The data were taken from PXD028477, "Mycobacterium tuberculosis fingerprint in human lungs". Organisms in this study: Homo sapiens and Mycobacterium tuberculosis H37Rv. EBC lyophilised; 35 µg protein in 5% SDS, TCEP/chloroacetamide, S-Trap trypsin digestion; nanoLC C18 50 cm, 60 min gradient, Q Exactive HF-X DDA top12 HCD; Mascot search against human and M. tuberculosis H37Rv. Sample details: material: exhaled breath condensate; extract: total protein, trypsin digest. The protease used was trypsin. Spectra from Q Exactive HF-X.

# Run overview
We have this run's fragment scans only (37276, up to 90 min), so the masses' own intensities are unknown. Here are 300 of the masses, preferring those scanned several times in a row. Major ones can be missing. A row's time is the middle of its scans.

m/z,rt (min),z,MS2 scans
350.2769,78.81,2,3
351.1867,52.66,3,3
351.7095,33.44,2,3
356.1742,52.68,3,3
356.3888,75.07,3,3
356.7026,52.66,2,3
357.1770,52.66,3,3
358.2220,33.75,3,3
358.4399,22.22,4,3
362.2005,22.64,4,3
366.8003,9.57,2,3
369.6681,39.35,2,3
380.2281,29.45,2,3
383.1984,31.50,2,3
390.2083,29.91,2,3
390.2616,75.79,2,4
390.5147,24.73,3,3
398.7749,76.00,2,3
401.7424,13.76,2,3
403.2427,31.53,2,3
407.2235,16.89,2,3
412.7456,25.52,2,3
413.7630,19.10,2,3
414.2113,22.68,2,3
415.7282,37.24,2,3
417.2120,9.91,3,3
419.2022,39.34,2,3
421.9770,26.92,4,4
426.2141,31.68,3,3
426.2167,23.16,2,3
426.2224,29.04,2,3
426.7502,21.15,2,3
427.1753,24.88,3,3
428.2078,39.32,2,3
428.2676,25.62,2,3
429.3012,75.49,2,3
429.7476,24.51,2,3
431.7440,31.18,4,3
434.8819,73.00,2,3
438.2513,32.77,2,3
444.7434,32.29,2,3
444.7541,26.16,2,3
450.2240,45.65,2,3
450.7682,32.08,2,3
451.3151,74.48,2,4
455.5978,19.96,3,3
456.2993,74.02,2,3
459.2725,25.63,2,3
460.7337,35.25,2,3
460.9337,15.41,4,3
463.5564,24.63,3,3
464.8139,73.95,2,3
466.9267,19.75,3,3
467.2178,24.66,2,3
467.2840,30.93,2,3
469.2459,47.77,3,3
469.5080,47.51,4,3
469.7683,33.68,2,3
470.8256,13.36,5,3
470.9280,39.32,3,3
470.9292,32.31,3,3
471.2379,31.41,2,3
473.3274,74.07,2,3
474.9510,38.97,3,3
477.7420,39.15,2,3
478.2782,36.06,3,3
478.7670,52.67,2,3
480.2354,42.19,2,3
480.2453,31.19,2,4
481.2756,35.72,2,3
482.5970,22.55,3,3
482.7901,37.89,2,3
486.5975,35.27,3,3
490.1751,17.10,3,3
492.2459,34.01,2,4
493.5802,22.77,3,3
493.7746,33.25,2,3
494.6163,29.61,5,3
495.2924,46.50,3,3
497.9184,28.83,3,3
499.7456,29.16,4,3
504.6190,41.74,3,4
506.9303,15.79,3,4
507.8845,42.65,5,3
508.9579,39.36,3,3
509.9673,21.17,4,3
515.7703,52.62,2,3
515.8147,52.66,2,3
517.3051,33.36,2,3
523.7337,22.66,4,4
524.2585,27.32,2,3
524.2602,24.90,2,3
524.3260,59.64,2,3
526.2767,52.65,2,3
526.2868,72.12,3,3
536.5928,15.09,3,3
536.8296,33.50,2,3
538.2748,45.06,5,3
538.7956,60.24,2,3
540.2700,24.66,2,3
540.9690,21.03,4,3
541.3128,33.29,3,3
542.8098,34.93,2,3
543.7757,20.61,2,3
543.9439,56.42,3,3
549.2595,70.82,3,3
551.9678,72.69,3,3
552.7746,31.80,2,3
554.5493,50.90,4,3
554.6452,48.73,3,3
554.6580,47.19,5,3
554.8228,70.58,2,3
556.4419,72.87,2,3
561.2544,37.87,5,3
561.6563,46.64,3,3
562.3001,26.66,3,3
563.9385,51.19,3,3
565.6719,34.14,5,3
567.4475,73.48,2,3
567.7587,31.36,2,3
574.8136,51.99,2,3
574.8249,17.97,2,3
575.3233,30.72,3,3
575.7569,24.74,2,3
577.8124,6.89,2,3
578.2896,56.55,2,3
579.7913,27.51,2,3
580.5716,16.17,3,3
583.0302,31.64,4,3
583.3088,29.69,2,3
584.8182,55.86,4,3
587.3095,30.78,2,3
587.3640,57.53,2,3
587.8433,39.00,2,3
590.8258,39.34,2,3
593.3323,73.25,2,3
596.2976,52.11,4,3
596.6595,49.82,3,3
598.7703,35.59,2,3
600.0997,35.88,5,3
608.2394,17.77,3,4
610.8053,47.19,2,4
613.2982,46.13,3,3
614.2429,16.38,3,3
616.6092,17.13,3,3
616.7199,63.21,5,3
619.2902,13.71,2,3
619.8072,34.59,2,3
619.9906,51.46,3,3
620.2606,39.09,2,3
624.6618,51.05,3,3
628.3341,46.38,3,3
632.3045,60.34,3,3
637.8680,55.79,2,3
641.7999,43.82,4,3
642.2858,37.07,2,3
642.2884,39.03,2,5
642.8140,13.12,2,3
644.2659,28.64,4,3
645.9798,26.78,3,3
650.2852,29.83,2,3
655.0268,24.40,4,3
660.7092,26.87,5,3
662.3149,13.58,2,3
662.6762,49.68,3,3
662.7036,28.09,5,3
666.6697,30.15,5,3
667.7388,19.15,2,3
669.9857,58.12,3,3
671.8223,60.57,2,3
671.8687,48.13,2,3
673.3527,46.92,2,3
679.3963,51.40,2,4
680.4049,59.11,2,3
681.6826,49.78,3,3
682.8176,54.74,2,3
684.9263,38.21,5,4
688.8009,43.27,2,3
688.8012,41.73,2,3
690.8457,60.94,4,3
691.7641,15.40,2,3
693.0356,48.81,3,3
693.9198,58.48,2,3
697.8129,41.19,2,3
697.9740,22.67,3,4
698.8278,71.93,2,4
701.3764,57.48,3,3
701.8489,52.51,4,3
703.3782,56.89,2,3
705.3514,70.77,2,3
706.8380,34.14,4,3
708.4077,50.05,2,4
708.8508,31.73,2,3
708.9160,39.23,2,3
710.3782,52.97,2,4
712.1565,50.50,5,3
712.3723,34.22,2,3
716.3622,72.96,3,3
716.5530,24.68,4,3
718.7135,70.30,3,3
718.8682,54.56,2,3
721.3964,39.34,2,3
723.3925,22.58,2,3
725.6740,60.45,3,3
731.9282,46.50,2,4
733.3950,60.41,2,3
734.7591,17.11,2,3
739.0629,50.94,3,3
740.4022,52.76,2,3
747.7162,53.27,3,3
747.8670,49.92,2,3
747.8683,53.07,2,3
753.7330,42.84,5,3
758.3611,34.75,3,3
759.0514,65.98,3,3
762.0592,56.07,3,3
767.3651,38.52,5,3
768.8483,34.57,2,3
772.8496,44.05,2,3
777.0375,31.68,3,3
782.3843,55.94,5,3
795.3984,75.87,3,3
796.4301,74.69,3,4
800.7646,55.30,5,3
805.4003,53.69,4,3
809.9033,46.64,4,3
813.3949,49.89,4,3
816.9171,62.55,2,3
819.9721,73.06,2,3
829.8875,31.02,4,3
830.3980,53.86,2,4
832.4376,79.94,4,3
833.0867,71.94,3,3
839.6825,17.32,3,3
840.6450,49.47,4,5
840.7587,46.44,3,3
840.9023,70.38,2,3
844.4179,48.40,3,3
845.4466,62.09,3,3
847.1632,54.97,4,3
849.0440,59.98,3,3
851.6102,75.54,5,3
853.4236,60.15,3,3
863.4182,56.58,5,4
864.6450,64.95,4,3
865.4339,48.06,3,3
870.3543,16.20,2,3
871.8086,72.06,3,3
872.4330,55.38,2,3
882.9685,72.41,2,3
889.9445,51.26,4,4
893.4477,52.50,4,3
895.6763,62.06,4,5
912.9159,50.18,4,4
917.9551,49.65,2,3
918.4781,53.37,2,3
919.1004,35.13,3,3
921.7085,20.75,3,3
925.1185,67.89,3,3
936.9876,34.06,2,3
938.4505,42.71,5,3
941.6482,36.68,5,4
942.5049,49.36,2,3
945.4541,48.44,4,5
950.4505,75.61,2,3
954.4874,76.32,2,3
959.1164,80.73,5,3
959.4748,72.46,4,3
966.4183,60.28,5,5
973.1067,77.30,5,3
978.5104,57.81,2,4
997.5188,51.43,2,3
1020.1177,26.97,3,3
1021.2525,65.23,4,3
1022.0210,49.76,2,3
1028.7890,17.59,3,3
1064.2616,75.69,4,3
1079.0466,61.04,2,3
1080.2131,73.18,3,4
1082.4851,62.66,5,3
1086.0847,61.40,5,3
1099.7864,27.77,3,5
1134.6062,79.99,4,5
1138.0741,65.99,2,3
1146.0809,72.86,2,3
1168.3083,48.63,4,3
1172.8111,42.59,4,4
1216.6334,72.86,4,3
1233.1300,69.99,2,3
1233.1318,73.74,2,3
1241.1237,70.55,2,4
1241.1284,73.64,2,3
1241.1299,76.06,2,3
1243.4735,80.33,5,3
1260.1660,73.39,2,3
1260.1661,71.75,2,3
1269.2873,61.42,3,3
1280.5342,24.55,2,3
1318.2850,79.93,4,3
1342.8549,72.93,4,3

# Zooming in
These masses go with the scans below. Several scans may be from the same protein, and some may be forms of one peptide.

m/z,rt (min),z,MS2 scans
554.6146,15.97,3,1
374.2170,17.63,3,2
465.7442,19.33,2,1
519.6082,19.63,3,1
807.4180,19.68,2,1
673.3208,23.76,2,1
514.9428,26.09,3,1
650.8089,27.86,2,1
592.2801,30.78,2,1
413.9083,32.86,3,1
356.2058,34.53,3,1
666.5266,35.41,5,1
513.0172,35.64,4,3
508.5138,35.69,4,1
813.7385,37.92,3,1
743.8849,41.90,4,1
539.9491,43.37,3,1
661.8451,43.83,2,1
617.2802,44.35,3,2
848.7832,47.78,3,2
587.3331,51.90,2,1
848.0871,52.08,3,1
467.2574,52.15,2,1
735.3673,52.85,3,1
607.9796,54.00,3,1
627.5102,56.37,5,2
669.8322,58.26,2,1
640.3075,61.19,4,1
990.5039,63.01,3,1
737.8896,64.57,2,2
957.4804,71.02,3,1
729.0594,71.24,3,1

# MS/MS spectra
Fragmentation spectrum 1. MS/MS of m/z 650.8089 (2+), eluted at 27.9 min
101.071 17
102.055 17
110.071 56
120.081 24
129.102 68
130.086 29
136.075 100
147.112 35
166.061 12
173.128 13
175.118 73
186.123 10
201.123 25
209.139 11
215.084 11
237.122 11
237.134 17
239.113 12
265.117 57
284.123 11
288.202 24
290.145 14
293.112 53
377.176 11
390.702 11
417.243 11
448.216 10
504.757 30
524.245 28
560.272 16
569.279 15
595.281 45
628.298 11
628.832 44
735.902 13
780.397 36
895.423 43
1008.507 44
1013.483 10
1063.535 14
Peaks accounted for:
175.118 → y1
290.145 → y2
377.176 → y3
524.245 → y4
595.281 → y5
780.397 → y6
390.702 → y6^2+
895.423 → y7
448.216 → y7^2+
1008.507 → y8
504.757 → y8^2+
569.279 → y9^2+
293.112 → b2
560.272 → y9-H2O^2+
265.117 → a2
102.055 → imm(E)
120.081 → imm(F)
136.075 → imm(Y)
Match: YELDK[Carbamidomethyl]AFSDR
Estimated confidence: 75%
Other possibilities: none

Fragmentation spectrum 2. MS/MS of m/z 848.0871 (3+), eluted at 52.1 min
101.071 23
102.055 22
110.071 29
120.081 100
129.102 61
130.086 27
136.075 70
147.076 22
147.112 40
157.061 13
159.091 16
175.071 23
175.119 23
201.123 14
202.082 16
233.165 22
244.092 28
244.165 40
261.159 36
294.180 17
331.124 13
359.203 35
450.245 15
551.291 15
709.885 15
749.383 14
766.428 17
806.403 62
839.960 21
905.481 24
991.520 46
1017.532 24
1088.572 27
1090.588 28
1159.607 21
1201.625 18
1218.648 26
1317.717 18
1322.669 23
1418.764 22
Peaks accounted for:
147.112 → y1
294.180 → y2
749.383 → y6
806.403 → y7
991.520 → y8
1090.588 → y9
1218.648 → y10
1317.717 → y11
1418.764 → y12
709.885 → y12^2+
766.428 → y13^2+
839.960 → y14^2+
905.481 → y15^2+
175.071 → b2
129.102 → y1-H2O
130.086 → y1-NH3
1201.625 → y10-NH3
157.061 → b2-H2O
244.092 → b3-H2O
147.076 → a2
201.123 → internal-TV
202.082 → internal-SN
233.165 → internal-FL-CO
261.159 → internal-FL
331.124 → internal-SNE
101.071 → imm(Q)
102.055 → imm(E)
120.081 → imm(F)
Match: SSSNEEVMFLTVQVK[Carbamidomethyl]GPTQEFK
Estimated confidence: 90%
Other possibilities: none

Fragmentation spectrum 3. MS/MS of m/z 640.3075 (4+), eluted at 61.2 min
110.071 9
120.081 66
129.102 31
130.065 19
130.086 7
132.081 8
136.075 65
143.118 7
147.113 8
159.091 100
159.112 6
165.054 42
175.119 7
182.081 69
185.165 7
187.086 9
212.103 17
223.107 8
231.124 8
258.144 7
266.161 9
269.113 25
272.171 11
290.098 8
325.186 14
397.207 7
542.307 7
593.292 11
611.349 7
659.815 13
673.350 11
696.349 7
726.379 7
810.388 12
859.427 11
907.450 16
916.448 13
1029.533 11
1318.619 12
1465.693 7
Peaks accounted for:
182.081 → y1
269.113 → y2
593.292 → y5
907.450 → y8
266.161 → b2
542.307 → b4
673.350 → b5
859.427 → b6
916.448 → b7
1029.533 → b8
1318.619 → b11
659.815 → b11^2+
1465.693 → b12
212.103 → internal-PN
258.144 → internal-EK
290.098 → internal-SSD
325.186 → internal-PNL
110.071 → imm(H)
120.081 → imm(F)
136.075 → imm(Y)
159.091 → imm(W)
Match: KHYLMWGLSSDFWGEKPNLSY
Estimated confidence: 99%
Other possibilities: none

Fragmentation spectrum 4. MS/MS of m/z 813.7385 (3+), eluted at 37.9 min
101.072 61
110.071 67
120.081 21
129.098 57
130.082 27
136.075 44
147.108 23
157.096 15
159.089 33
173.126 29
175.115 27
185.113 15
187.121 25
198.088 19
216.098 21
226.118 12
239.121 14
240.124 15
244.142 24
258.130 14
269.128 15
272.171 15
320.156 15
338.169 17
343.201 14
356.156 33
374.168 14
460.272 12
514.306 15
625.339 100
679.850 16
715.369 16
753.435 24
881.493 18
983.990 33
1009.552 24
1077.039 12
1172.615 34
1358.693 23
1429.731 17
Peaks accounted for:
272.171 → y2
625.339 → y6
753.435 → y7
881.493 → y8
1009.552 → y9
1172.615 → y10
1358.693 → y11
679.850 → y11^2+
1429.731 → y12
715.369 → y12^2+
983.990 → y17^2+
1077.039 → y19^2+
374.168 → b4
356.156 → b4-H2O
198.088 → internal-SQ-H2O
216.098 → internal-SQ
101.072 → imm(Q)
136.075 → imm(Y)
159.089 → imm(W)
Match: ASQSVSSSYLAWYQQKPGQAPR
Estimated confidence: 99%
Other possibilities: none

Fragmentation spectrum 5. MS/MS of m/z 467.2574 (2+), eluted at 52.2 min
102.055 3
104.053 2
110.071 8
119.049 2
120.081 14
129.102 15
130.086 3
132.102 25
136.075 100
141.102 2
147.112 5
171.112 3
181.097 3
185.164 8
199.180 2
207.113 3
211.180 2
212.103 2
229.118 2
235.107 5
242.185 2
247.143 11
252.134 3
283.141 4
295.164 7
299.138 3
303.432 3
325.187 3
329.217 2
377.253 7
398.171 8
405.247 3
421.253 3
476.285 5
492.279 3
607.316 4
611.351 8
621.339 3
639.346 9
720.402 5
Peaks accounted for:
132.102 → y1
295.164 → y2
242.185 → b2
329.217 → b3
476.285 → b4
639.346 → b5
621.339 → b5-H2O
611.351 → a5
207.113 → internal-SF-CO
235.107 → internal-SF
398.171 → internal-SFY
120.081 → imm(F)
136.075 → imm(Y)
Match: KLSFYYL
Estimated confidence: 95%
Other possibilities: none

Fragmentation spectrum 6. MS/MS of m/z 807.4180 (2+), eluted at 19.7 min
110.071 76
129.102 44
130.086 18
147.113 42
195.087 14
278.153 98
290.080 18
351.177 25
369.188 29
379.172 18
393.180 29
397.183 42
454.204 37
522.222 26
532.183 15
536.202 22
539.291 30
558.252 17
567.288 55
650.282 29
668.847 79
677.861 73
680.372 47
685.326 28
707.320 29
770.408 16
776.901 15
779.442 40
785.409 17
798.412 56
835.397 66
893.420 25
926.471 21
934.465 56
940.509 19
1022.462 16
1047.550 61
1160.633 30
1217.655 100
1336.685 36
Peaks accounted for:
147.113 → y1
278.153 → y2
393.180 → y3
522.222 → y4
650.282 → y5
835.397 → y6
934.465 → y7
1047.550 → y8
1160.633 → y9
1217.655 → y10
677.861 → y11^2+
397.183 → b4
454.204 → b5
567.288 → b6
680.372 → b7
779.442 → b8
1336.685 → b12
668.847 → b12^2+
129.102 → y1-H2O
130.086 → y1-NH3
379.172 → b4-H2O
369.188 → a4
539.291 → a6
798.412 → p-H2O^2+
195.087 → internal-HG
558.252 → internal-K[Carbamidomethyl]QED
110.071 → imm(H)
Match: TGTHGLLVK[Carbamidomethyl]QEDMK
Estimated confidence: 90%
Other possibilities: none

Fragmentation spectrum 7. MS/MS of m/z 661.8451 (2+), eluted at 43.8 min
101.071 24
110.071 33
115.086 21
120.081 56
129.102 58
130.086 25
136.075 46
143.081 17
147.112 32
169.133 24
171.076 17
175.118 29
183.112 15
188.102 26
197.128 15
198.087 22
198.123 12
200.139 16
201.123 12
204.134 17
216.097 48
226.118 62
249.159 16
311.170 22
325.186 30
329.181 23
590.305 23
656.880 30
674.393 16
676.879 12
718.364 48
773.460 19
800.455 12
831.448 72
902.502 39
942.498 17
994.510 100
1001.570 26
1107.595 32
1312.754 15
Peaks accounted for:
147.112 → y1
590.305 → y5
718.364 → y6
831.448 → y7
994.510 → y8
1107.595 → y9
216.097 → b2
329.181 → b3
129.102 → y1-H2O
130.086 → y1-NH3
198.087 → b2-H2O
311.170 → b3-H2O
188.102 → a2
101.071 → imm(Q)
136.075 → imm(Y)
Match: NTLYLQM[Oxidation]NS[Dehydrated]LK
Estimated confidence: 85%
Other possibilities: none

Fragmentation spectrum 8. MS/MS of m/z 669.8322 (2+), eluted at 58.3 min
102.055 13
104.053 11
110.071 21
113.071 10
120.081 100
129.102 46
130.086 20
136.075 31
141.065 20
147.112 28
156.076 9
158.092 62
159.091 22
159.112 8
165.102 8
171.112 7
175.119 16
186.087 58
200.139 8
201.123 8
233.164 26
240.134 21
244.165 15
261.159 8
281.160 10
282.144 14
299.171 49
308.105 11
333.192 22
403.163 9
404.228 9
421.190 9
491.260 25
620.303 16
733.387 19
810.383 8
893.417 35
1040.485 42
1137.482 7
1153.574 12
Peaks accounted for:
147.112 → y1
333.192 → y2
404.228 → y3
491.260 → y4
620.303 → y5
733.387 → y6
893.417 → y7
1040.485 → y8
1153.574 → y9
186.087 → b2
299.171 → b3
129.102 → y1-H2O
130.086 → y1-NH3
281.160 → b3-H2O
282.144 → b3-NH3
158.092 → a2
233.164 → internal-LF-CO
261.159 → internal-LF
308.105 → internal-FC[Carbamidomethyl]
403.163 → internal-C[Carbamidomethyl]LE
421.190 → internal-LFC[Carbamidomethyl]
102.055 → imm(E)
120.081 → imm(F)
159.091 → imm(W)
Match: NALFC[Carbamidomethyl]LESAWK
Estimated confidence: 99%
Other possibilities: none

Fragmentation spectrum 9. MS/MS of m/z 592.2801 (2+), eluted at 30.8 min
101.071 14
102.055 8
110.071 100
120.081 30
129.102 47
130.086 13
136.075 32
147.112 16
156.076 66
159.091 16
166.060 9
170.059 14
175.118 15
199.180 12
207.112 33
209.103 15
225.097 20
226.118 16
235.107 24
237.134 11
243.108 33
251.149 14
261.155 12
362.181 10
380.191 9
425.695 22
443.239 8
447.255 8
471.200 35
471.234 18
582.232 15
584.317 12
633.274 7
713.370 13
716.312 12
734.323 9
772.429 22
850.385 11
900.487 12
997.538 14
Peaks accounted for:
156.076 → y1
243.108 → y2
471.200 → y4
850.385 → y7
425.695 → y7^2+
235.107 → b2
471.234 → b4
584.317 → b5
225.097 → y2-H2O
582.232 → y5-H2O
207.112 → a2
443.239 → a4
237.134 → internal-VH
251.149 → internal-HL
362.181 → internal-HLE-H2O
380.191 → internal-HLE
102.055 → imm(E)
110.071 → imm(H)
120.081 → imm(F)
Match: SFVHLEPMSH
Estimated confidence: 99%
Other possibilities: none

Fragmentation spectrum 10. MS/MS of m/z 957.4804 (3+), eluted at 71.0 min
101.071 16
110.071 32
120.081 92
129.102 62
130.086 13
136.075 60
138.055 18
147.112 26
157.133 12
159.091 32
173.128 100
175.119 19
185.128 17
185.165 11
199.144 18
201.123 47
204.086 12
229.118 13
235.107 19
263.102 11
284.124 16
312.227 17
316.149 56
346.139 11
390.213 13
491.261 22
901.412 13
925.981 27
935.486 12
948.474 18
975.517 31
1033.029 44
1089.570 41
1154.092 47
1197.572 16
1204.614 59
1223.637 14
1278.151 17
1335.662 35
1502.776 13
Peaks accounted for:
147.112 → y1
390.213 → y3
491.261 → y4
1223.637 → y10
925.981 → y16^2+
975.517 → y17^2+
1033.029 → y18^2+
1089.570 → y19^2+
1154.092 → y20^2+
1204.614 → y21^2+
1278.151 → y22^2+
1335.662 → y23^2+
201.123 → b2
316.149 → b3
129.102 → y1-H2O
130.086 → y1-NH3
173.128 → a2
229.118 → internal-LD
235.107 → internal-DF-CO
263.102 → internal-DF
101.071 → imm(Q)
120.081 → imm(F)
159.091 → imm(W)
Match: SLDFTELDVAAEKIDRFMQAVTGWK
Estimated confidence: 99%
Other possibilities: none

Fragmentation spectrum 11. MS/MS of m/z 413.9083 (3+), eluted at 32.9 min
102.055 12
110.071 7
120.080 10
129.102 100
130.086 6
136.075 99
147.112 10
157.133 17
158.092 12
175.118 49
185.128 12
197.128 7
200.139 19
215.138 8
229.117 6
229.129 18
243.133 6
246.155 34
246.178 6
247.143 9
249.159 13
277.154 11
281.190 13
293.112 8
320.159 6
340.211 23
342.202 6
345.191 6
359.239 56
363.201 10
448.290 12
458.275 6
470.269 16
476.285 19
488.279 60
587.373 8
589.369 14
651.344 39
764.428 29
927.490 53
Peaks accounted for:
175.118 → y1
246.155 → y2
359.239 → y3
470.269 → y4
158.092 → y1-NH3
229.129 → y2-NH3
320.159 → y6-NH3^2+
102.055 → imm(E)
Match: VIGVKSEGE[Dehydrated]IAR
Estimated confidence: 15%
Other possibilities: VIGVKS[Dehydrated]EGEIAR (prob. 10%); VIGVKSE[Dehydrated]GEIAR (prob. 10%)
Same sequence; the site is what is uncertain.

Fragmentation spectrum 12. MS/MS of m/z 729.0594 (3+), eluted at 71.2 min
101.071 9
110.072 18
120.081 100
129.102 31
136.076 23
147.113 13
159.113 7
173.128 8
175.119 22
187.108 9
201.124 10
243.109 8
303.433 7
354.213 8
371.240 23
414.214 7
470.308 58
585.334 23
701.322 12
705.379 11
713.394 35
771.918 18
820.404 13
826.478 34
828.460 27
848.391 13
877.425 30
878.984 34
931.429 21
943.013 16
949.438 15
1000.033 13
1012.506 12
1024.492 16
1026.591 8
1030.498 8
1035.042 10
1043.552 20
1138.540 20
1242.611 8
Peaks accounted for: none made
Match: unidentified

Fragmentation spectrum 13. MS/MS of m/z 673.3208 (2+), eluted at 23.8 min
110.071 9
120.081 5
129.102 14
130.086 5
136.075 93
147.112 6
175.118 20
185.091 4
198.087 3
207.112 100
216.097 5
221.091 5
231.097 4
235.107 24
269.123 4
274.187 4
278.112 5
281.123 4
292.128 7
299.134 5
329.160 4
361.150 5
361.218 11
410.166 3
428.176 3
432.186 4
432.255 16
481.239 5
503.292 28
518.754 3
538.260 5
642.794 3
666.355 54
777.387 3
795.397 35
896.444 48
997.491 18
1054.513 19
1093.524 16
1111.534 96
Peaks accounted for:
147.112 → y1
361.218 → y3
432.255 → y4
503.292 → y5
666.355 → y6
795.397 → y7
896.444 → y8
997.491 → y9
1054.513 → y10
1111.534 → y11
235.107 → b2
292.128 → b3
129.102 → y1-H2O
130.086 → y1-NH3
777.387 → y7-H2O
518.754 → y10-H2O^2+
1093.524 → y11-H2O
432.186 → b5-H2O
207.112 → a2
231.097 → internal-TE
136.075 → imm(Y)
Match: AYGGTTEYAAS[Formyl]VK
Estimated confidence: 90%
Other possibilities: none

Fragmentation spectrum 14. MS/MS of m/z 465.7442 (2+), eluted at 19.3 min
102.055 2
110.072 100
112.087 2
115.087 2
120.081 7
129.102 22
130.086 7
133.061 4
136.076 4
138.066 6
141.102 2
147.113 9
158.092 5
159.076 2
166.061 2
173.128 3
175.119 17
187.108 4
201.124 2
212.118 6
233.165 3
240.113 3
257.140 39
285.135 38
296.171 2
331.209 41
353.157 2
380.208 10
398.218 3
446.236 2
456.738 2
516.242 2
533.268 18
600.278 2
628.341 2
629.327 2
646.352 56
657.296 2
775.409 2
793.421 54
Peaks accounted for:
175.119 → y1
331.209 → y3
446.236 → y4
533.268 → y5
646.352 → y6
793.421 → y7
285.135 → b2
398.218 → b3
600.278 → b5
657.296 → b6
158.092 → y1-NH3
516.242 → y5-NH3
628.341 → y6-H2O
629.327 → y6-NH3
775.409 → y7-H2O
380.208 → b3-H2O
257.140 → a2
456.738 → p-H2O^2+
173.128 → internal-IS-CO
201.124 → internal-IS
110.072 → imm(H)
112.087 → imm(R-NH3)
120.081 → imm(F)
Match: HFISDGVR
Estimated confidence: 99%
Other possibilities: none

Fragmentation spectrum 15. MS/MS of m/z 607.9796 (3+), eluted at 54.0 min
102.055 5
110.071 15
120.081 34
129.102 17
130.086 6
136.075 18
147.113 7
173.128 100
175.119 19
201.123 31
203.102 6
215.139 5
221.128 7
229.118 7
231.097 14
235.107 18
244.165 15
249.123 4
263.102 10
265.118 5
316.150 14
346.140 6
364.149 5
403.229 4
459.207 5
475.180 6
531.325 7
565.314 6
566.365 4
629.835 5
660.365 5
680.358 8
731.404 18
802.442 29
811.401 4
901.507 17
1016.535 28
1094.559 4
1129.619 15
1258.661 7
Compared with scan 10, this peptide measures about 1048.50 Da lighter. Recurring here: that scan's b2 and b3. Shifted by that mass, divided by the ion's charge: that scan's y19^2+ to 565.314 (y10^2+ here), y20^2+ to 629.835 (y11^2+ here), y21^2+ to 680.358 (y12^2+ here), y23^2+ to 811.401 (y14^2+ here).
Peaks accounted for:
175.119 → y1
403.229 → y3
531.325 → y4
660.365 → y5
731.404 → y6
802.442 → y7
901.507 → y8
1016.535 → y9
1129.619 → y10
565.314 → y10^2+
1258.661 → y11
629.835 → y11^2+
680.358 → y12^2+
811.401 → y14^2+
201.123 → b2
316.150 → b3
173.128 → a2
203.102 → internal-TE-CO
221.128 → internal-FT-CO
229.118 → internal-LD
231.097 → internal-TE
235.107 → internal-DF-CO
249.123 → internal-FT
263.102 → internal-DF
346.140 → internal-DFT-H2O
364.149 → internal-DFT
459.207 → internal-TELD
102.055 → imm(E)
120.081 → imm(F)
Match: SLDFTELDVAAEKIDR
Estimated confidence: 99%
Other possibilities: none

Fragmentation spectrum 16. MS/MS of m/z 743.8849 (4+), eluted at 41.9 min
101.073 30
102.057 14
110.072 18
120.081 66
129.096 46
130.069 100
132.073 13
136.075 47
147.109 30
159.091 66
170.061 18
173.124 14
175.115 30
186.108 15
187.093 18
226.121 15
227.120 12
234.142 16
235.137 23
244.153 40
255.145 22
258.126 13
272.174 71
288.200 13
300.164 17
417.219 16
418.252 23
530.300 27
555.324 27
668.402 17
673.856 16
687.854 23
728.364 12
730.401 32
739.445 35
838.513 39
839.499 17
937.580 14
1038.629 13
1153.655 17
Peaks accounted for:
234.142 → y2
555.324 → y5
668.402 → y6
739.445 → y7
838.513 → y8
937.580 → y9
1038.629 → y10
1153.655 → y11
272.174 → a2
110.072 → imm(H)
120.081 → imm(F)
159.091 → imm(W)
Match: WITK[Carbamidomethyl]QQNAQGGFSSTQDTVVALHALSK
Estimated confidence: 35%
Other possibilities: none

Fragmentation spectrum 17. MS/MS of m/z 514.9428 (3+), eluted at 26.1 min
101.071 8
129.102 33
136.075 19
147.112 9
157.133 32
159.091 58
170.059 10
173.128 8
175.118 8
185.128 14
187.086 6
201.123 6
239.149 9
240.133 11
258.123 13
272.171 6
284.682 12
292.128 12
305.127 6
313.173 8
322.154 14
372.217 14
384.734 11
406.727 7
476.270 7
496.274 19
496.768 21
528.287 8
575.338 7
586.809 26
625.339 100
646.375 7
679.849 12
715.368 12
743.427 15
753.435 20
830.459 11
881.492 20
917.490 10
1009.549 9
Relative to scan 4, the neutral mass is about 896.39 Da lighter. Recurring here: scan 4's y2, y6, y7, y8, y9, y11^2+ and y12^2+.
Peaks accounted for:
175.118 → y1
272.171 → y2
528.287 → y5
625.339 → y6
313.173 → y6^2+
753.435 → y7
881.492 → y8
1009.549 → y9
586.809 → y10^2+
679.849 → y11^2+
715.368 → y12^2+
185.128 → b2
496.768 → y9-NH3^2+
157.133 → a2
258.123 → internal-AW
292.128 → internal-YQ
101.071 → imm(Q)
136.075 → imm(Y)
159.091 → imm(W)
Match: LAWYQQKPGQAPR
Estimated confidence: 99%
Other possibilities: none

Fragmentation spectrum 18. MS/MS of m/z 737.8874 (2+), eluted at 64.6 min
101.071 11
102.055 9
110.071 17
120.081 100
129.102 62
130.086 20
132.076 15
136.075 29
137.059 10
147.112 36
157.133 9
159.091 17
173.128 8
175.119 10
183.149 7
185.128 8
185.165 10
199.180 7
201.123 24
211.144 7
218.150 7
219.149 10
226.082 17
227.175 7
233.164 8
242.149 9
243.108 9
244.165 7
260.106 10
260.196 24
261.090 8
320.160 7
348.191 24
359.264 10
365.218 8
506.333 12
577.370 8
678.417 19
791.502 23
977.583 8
Peaks accounted for:
147.112 → y1
260.196 → y2
359.264 → y3
506.333 → y4
577.370 → y5
678.417 → y6
791.502 → y7
977.583 → y8
243.108 → b2
129.102 → y1-H2O
130.086 → y1-NH3
226.082 → b2-NH3
320.160 → internal-TAF
101.071 → imm(Q)
120.081 → imm(F)
159.091 → imm(W)
Match: NQGN[Ammonia-loss]TWLTAFVLK
Estimated confidence: 70%
Other possibilities: none

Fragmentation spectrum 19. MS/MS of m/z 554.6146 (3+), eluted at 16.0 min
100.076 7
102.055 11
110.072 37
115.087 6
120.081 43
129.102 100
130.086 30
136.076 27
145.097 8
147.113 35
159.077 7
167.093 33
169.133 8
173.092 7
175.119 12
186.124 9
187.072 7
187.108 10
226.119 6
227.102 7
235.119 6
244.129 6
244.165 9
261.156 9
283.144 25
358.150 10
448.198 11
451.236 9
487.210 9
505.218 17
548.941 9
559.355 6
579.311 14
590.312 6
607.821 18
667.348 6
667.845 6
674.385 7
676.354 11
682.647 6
Peaks accounted for:
147.113 → y1
261.156 → y2
559.355 → y5
674.385 → y6
579.311 → y10^2+
676.354 → y11^2+
451.236 → y11^3+
505.218 → b3
129.102 → y1-H2O
130.086 → y1-NH3
244.129 → y2-NH3
667.348 → y11-H2O^2+
667.845 → y11-NH3^2+
487.210 → b3-H2O
283.144 → a2
548.941 → p-NH3^3+
186.124 → internal-GK
227.102 → internal-PE
358.150 → internal-YH[Carbamidomethyl]
102.055 → imm(E)
110.072 → imm(H)
120.081 → imm(F)
136.076 → imm(Y)
Match: FYH[Carbamidomethyl]PEKEDGKLNK
Estimated confidence: 50%
Other possibilities: FYHPEK[Carbamidomethyl]EDGKLNK (prob. 15%)
Same sequence; the site is what is uncertain.

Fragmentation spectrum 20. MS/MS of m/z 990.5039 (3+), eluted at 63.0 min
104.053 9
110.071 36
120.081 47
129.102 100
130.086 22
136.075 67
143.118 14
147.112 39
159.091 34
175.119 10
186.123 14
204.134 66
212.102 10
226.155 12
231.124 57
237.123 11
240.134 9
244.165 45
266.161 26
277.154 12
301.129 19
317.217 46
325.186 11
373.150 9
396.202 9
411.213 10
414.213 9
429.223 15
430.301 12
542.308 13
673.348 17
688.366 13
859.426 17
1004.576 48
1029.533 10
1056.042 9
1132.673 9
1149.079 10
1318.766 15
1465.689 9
Compared with scan 3, this peptide measures about 411.29 Da heavier. The peaks in common include that scan's b2, b4, b5, b6, b8 and b12. Shifted by that mass: that scan's y5 to 1004.576 (y9 here).
Peaks accounted for:
147.112 → y1
204.134 → y2
317.217 → y3
430.301 → y4
1004.576 → y9
1132.673 → y10
1056.042 → y19^2+
1149.079 → y20^2+
266.161 → b2
429.223 → b3
542.308 → b4
673.348 → b5
859.426 → b6
1029.533 → b8
1465.689 → b12
129.102 → y1-H2O
130.086 → y1-NH3
186.123 → y2-H2O
411.213 → b3-H2O
212.102 → internal-PN
226.155 → internal-KP
277.154 → internal-YL
301.129 → internal-HY
325.186 → internal-PNL
373.150 → internal-WGE
414.213 → internal-HYL
688.366 → internal-PNLSYI
104.053 → imm(M)
110.071 → imm(H)
120.081 → imm(F)
136.075 → imm(Y)
159.091 → imm(W)
Match: KHYLMWGLSSDFWGEKPNLSYIIGK
Estimated confidence: 99%
Other possibilities: none

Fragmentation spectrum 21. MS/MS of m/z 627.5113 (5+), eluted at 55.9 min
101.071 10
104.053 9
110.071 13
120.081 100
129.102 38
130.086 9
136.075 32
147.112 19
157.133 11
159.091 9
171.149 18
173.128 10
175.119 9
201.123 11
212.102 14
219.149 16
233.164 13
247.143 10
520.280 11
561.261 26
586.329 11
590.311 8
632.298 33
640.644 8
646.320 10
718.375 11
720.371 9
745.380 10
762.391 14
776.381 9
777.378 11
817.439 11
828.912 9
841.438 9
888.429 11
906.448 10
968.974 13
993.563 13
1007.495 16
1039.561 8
Peaks accounted for:
147.112 → y1
561.261 → y5
632.298 → y6
745.380 → y7
968.974 → b18^2+
646.320 → b18^3+
129.102 → y1-H2O
130.086 → y1-NH3
212.102 → b2-H2O
101.071 → imm(Q)
110.071 → imm(H)
120.081 → imm(F)
136.075 → imm(Y)
Match: [Carbamidomethyl]-TAQEGDHGSHVYTKALLAYAFALAGNQDK
Estimated confidence: 15%
Other possibilities: TAQEGDHGSHVYTK[Carbamidomethyl]ALLAYAFALAGNQDK (prob. 10%); TAQEGDH[Carbamidomethyl]GSHVYTKALLAYAFALAGNQDK (prob. 5%); TAQEGDHGSH[Carbamidomethyl]VYTKALLAYAFALAGNQDK (prob. 5%)
Same sequence; the site is what is uncertain.

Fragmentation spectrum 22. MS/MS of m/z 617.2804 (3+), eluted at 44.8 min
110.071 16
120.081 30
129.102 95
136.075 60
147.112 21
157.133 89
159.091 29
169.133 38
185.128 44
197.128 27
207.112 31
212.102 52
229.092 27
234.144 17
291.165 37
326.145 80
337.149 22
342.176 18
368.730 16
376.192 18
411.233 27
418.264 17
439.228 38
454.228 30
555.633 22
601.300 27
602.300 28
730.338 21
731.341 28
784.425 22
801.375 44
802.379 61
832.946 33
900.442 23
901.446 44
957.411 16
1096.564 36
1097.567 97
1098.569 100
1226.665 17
Peaks accounted for:
376.192 → y3
957.411 → y8
207.112 → a2
110.071 → imm(H)
136.075 → imm(Y)
159.091 → imm(W)
Match: AYWDIMISNHQN[Deamidated]SNR
Estimated confidence: 30%
Other possibilities: AYWDIMISN[Deamidated]HQNSNR (prob. 15%); AYWDIMISNHQ[Deamidated]NSNR (prob. 5%)
Same sequence; the site is what is uncertain.

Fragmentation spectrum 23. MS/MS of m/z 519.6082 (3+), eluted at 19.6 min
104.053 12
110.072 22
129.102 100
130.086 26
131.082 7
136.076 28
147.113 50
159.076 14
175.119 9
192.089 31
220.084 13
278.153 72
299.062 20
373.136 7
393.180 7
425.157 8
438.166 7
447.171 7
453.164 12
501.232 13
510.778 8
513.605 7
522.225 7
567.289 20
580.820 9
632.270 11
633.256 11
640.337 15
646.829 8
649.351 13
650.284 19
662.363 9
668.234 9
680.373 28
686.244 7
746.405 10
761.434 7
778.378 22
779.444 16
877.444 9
Against scan 6, the neutral mass is about 57.02 Da lighter. Shared peaks include that scan's b6, b7, b8, y1, y2, y3, y4 and y5. Shifted by that mass, divided by the ion's charge: that scan's b12^2+ to 640.337, y6 to 778.378, y7 to 877.444, y11^2+ to 649.351.
Peaks accounted for:
147.113 → y1
278.153 → y2
393.180 → y3
522.225 → y4
650.284 → y5
778.378 → y6
877.444 → y7
580.820 → y10^2+
649.351 → y11^2+
159.076 → b2
567.289 → b6
680.373 → b7
779.444 → b8
640.337 → b12^2+
129.102 → y1-H2O
130.086 → y1-NH3
632.270 → y5-H2O
633.256 → y5-NH3
662.363 → b7-H2O
761.434 → b8-H2O
131.082 → a2
513.605 → p-H2O^3+
373.136 → internal-QED
501.232 → internal-KQED
104.053 → imm(M)
110.072 → imm(H)
Match: TGTHGLLVKQEDMK
Estimated confidence: 99%
Other possibilities: none

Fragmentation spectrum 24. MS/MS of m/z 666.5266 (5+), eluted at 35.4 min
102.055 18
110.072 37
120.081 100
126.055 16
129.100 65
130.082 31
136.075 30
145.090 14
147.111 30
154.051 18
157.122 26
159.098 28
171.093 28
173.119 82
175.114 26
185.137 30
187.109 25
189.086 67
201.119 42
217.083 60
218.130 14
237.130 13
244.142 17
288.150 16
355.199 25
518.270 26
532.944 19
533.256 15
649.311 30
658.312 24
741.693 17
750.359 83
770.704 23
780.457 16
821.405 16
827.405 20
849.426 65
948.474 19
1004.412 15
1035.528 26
Peaks accounted for:
147.111 → y1
518.270 → y4
649.311 → y5
750.359 → y6
849.426 → y7
1035.528 → y9
217.083 → b2
1004.412 → b9
189.086 → a2
187.109 → internal-SV
102.055 → imm(E)
110.072 → imm(H)
120.081 → imm(F)
136.075 → imm(Y)
Match: SEETKENEGFTVTAEGKGQGTLSVVTMYHAK
Estimated confidence: 90%
Other possibilities: none

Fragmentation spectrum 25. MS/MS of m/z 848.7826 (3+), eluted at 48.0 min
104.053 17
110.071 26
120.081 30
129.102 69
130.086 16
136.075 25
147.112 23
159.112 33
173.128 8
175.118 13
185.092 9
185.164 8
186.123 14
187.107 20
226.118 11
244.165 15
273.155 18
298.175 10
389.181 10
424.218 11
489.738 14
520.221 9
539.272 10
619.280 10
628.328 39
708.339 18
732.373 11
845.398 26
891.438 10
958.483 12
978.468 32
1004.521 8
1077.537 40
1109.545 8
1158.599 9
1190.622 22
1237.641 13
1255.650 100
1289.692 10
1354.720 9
Peaks accounted for:
175.118 → y1
1158.599 → y10
1255.650 → y11
628.328 → y11^2+
891.438 → b8
978.468 → b9
1077.537 → b10
1289.692 → b12
1237.641 → y11-H2O
298.175 → internal-PIS
120.081 → imm(F)
Match: SESLEIPISVVLPQRGTAEPFPR + a sodium ion in place of a proton (+21.982 Da) (site open)
Estimated confidence: 35%
Other possibilities: none

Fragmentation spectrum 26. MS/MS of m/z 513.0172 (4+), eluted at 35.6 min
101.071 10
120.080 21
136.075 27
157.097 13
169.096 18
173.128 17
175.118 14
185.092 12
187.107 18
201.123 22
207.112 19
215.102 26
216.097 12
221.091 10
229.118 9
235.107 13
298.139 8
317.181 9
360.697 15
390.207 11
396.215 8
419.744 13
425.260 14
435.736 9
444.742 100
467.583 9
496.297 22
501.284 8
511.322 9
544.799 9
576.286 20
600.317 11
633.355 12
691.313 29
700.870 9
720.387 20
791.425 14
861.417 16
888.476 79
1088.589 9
Peaks accounted for:
175.118 → y1
425.260 → y3
496.297 → y4
633.355 → y5
317.181 → y5^2+
720.387 → y6
360.697 → y6^2+
791.425 → y7
396.215 → y7^2+
888.476 → y8
444.742 → y8^2+
501.284 → y9^2+
1088.589 → y10
544.799 → y10^2+
700.870 → y13^2+
467.583 → y13^3+
215.102 → b2
435.736 → y8-H2O^2+
600.317 → y11-NH3^2+
187.107 → a2
157.097 → internal-SP-CO
169.096 → internal-PA
173.128 → internal-LS-CO
185.092 → internal-SP
201.123 → internal-LS
207.112 → internal-SF-CO
216.097 → internal-SQ
229.118 → internal-DL
235.107 → internal-SF
101.071 → imm(Q)
120.080 → imm(F)
Match: VDLSFSPSQSLPASHAHLR
Estimated confidence: 99%
Other possibilities: none

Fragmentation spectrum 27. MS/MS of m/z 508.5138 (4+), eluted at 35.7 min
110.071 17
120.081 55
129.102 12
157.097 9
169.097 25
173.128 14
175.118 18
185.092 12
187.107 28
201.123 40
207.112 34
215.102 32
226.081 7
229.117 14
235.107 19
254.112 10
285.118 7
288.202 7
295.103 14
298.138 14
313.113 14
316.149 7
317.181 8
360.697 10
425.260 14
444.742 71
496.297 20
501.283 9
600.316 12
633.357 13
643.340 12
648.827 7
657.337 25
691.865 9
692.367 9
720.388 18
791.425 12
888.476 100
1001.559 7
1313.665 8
Peaks accounted for:
175.118 → y1
288.202 → y2
425.260 → y3
496.297 → y4
633.357 → y5
317.181 → y5^2+
720.388 → y6
360.697 → y6^2+
791.425 → y7
888.476 → y8
444.742 → y8^2+
1001.559 → y9
501.283 → y9^2+
643.340 → y12^2+
691.865 → y13^2+
215.102 → b2
600.316 → y11-NH3^2+
187.107 → a2
157.097 → internal-SP-CO
169.097 → internal-PA
173.128 → internal-LS-CO
185.092 → internal-SP
201.123 → internal-LS
207.112 → internal-SF-CO
229.117 → internal-DL
235.107 → internal-SF
254.112 → internal-SPS[Dehydrated]
285.118 → internal-S[Dehydrated]QS
298.138 → internal-DLS-H2O
316.149 → internal-DLS
110.071 → imm(H)
120.081 → imm(F)
692.367 → y13^2+ isotope
Match: VDLSFSPS[Dehydrated]QSLPASHAHLR
Estimated confidence: 45%
Other possibilities: VDLSFSPSQS[Dehydrated]LPASHAHLR (prob. 45%)
Same sequence; the site is what is uncertain.

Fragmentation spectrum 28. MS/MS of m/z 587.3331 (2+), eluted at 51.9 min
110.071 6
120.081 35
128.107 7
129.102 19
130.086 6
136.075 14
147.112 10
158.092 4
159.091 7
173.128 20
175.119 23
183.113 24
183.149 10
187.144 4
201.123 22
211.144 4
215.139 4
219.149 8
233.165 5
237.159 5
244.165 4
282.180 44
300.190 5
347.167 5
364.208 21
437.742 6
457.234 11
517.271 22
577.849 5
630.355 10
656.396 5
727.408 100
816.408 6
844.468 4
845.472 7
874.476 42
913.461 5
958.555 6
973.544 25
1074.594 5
Peaks accounted for:
175.119 → y1
347.167 → y3
517.271 → y5
630.355 → y6
727.408 → y7
364.208 → y7^2+
874.476 → y8
437.742 → y8^2+
973.544 → y9
1074.594 → y10
201.123 → b2
300.190 → b3
158.092 → y1-NH3
183.113 → b2-H2O
282.180 → b3-H2O
173.128 → a2
183.149 → internal-PI-CO
211.144 → internal-PI
120.081 → imm(F)
Match: VTVFPIGIGDR
Estimated confidence: 99%
Other possibilities: none

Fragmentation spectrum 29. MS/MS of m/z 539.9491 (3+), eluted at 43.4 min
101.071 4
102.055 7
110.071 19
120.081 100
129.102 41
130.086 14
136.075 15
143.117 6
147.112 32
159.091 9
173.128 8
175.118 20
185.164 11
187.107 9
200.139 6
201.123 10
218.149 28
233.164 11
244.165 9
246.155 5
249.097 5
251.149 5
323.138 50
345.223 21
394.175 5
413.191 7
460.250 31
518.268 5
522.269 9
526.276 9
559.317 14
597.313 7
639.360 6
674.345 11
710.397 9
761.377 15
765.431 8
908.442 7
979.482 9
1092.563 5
Peaks accounted for:
175.118 → y1
246.155 → y2
345.223 → y3
460.250 → y4
559.317 → y5
674.345 → y6
761.377 → y7
908.442 → y8
979.482 → y9
1092.563 → y10
526.276 → b4
639.360 → b5
710.397 → b6
233.164 → a2
251.149 → internal-HL
413.191 → internal-FQH
101.071 → imm(Q)
110.071 → imm(H)
120.081 → imm(F)
Match: IFQHLAFSDVDVAR
Estimated confidence: 99%
Other possibilities: none

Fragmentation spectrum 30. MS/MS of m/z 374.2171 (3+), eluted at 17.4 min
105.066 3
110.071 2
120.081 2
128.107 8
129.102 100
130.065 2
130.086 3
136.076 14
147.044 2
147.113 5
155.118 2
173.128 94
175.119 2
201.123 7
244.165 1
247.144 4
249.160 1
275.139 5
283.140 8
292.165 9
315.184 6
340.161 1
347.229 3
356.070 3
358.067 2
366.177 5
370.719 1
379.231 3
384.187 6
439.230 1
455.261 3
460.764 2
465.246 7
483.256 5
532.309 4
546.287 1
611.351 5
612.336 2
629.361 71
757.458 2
Peaks accounted for:
147.113 → y1
347.229 → y3
532.309 → y5
629.361 → y6
315.184 → y6^2+
757.458 → y7
379.231 → y7^2+
460.764 → y8^2+
201.123 → b2
129.102 → y1-H2O
130.086 → y1-NH3
611.351 → y6-H2O
612.336 → y6-NH3
370.719 → y7-NH3^2+
173.128 → a2
283.140 → internal-PGQ
292.165 → internal-YK
384.187 → internal-PGQT
483.256 → internal-PGQTV
136.076 → imm(Y)
Match: SIYKPGQTVK
Estimated confidence: 99%
Other possibilities: none

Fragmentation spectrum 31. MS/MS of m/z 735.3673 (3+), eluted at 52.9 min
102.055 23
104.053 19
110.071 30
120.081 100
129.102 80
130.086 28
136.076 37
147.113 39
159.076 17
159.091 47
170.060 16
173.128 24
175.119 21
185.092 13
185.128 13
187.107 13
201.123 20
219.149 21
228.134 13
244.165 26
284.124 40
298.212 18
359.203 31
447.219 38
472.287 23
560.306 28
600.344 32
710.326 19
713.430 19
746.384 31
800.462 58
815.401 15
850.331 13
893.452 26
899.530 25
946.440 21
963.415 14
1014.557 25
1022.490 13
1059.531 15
Peaks accounted for:
175.119 → y1
359.203 → y3
472.287 → y4
600.344 → y5
713.430 → y6
800.462 → y7
899.530 → y8
1014.557 → y9
284.124 → b3
850.331 → b7
963.415 → b8
228.134 → y4-NH3^2+
159.076 → a2
102.055 → imm(E)
110.071 → imm(H)
Match: DAPDH[Carbamidomethyl]QELNLDVSLQLPSR
Estimated confidence: 45%
Other possibilities: [Carbamidomethyl]-DAPDHQELNLDVSLQLPSR (prob. 10%); DAPDHQE[Carbamidomethyl]LNLDVSLQLPSR (prob. 10%); DAPD[Carbamidomethyl]HQELNLDVSLQLPSR (prob. 5%)
Same sequence; the site is what is uncertain.

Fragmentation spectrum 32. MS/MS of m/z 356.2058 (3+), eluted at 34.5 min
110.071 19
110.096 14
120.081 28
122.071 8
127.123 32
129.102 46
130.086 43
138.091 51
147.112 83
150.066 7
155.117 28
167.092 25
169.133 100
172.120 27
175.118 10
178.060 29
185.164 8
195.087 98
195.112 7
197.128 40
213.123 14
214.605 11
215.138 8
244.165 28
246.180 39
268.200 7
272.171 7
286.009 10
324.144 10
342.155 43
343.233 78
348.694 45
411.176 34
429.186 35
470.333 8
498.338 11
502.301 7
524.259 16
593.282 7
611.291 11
Peaks accounted for:
147.112 → y1
246.180 → y2
343.233 → y3
172.120 → y3^2+
195.087 → b2
342.155 → b3
429.186 → b4
611.291 → b6
129.102 → y1-H2O
130.086 → y1-NH3
324.144 → b3-H2O
411.176 → b4-H2O
524.259 → b5-H2O
593.282 → b6-H2O
167.092 → a2
169.133 → internal-PV-CO
197.128 → internal-PV
110.071 → imm(H)
120.081 → imm(F)
Match: GHFSIS[Dehydrated]IPVK
Estimated confidence: 80%
Other possibilities: GHFS[Dehydrated]ISIPVK (prob. 10%)
Same sequence; the site is what is uncertain.

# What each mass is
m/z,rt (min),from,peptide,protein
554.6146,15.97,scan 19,FYH[Carbamidomethyl]PEKEDGKLNK (uncertain),"C3, if the peptide is right"
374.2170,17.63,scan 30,SIYKPGQTVK,A2M
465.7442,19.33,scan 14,HFISDGVR,C3
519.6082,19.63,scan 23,TGTHGLLVKQEDMK,A2M
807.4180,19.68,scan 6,TGTHGLLVK[Carbamidomethyl]QEDMK,A2M
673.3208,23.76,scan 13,AYGGTTEYAAS[Formyl]VK,IGHV3-49
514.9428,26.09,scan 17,LAWYQQKPGQAPR,IGKV3-20 (or a close relative)
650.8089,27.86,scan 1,YELDK[Carbamidomethyl]AFSDR (uncertain),"C3, if the peptide is right"
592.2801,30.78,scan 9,SFVHLEPMSH,A2M
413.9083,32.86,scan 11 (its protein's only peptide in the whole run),VIGVKSEGE[Dehydrated]IAR (only a guess),"GDI2, if the peptide is right (rests on one peptide)"
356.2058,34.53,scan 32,GHFSIS[Dehydrated]IPVK (site uncertain),A2M
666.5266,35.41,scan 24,SEETKENEGFTVTAEGKGQGTLSVVTMYHAK,C3
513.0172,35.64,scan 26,VDLSFSPSQSLPASHAHLR,A2M
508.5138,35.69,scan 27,VDLSFSPS[Dehydrated]QSLPASHAHLR (site uncertain),A2M
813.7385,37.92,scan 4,ASQSVSSSYLAWYQQKPGQAPR,IGKV3-20
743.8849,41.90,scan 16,WITK[Carbamidomethyl]QQNAQGGFSSTQDTVVALHALSK (only a guess),"A2M, if the peptide is right"
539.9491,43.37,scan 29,IFQHLAFSDVDVAR,KLKB1
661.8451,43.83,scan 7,NTLYLQM[Oxidation]NS[Dehydrated]LK,IGHV3-15
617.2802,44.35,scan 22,AYWDIMISNHQN[Deamidated]SNR (only a guess),"SAA4, if the peptide is right"
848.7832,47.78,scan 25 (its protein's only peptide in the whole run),SESLEIPISVVLPQRGTAEPFPR with a sodium ion in place of a proton (+21.982 Da); the site is not settled (only a guess),"CBY2, if the peptide is right (rests on one peptide)"
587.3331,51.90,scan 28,VTVFPIGIGDR,VWF
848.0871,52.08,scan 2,SSSNEEVMFLTVQVK[Carbamidomethyl]GPTQEFK,A2M
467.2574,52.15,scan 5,KLSFYYL,A2M
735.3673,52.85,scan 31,DAPDH[Carbamidomethyl]QELNLDVSLQLPSR (only a guess),"C3, if the peptide is right"
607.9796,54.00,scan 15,SLDFTELDVAAEKIDR,AGT
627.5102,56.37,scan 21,[Carbamidomethyl]-TAQEGDHGSHVYTKALLAYAFALAGNQDK (only a guess),"A2M, if the peptide is right"
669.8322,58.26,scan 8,NALFC[Carbamidomethyl]LESAWK,A2M
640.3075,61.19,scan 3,KHYLMWGLSSDFWGEKPNLSY,C3
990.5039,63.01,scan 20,KHYLMWGLSSDFWGEKPNLSYIIGK,C3
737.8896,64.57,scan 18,NQGN[Ammonia-loss]TWLTAFVLK (uncertain),"A2M (or a close relative), if the peptide is right"
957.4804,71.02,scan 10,SLDFTELDVAAEKIDRFMQAVTGWK,AGT
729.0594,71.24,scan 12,unknown,-

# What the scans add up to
- Scans 2, 5, 6, 8, 9, 23, 26, 27, 30 and 32: 8 peptides of Alpha-2-macroglobulin (A2M, P01023). These scans cover residues 94-115, 136-145, 457-466, 492-498, 508-531, 568-586 and 1123-1133 of its 1474 residues. Scans 16, 18 and 21 may belong here too.
- Scans 3, 14, 20 and 24: 4 peptides of Complement C3 (C3, P01024). These scans cover residues 919-926, 1321-1351 and 1600-1624 of its 1663 residues. Scans 1, 19 and 31 may belong here too.
- Scans 4 and 17: 2 peptides of Immunoglobulin kappa variable 3-20 (IGKV3-20, P01619). These scans cover residues 45-66 of its 116 residues. 1 of the peptides could also come from a close relative.
- Scans 10 and 15: 2 peptides of Angiotensinogen (AGT, P01019). These scans cover residues 229-253 of its 476 residues.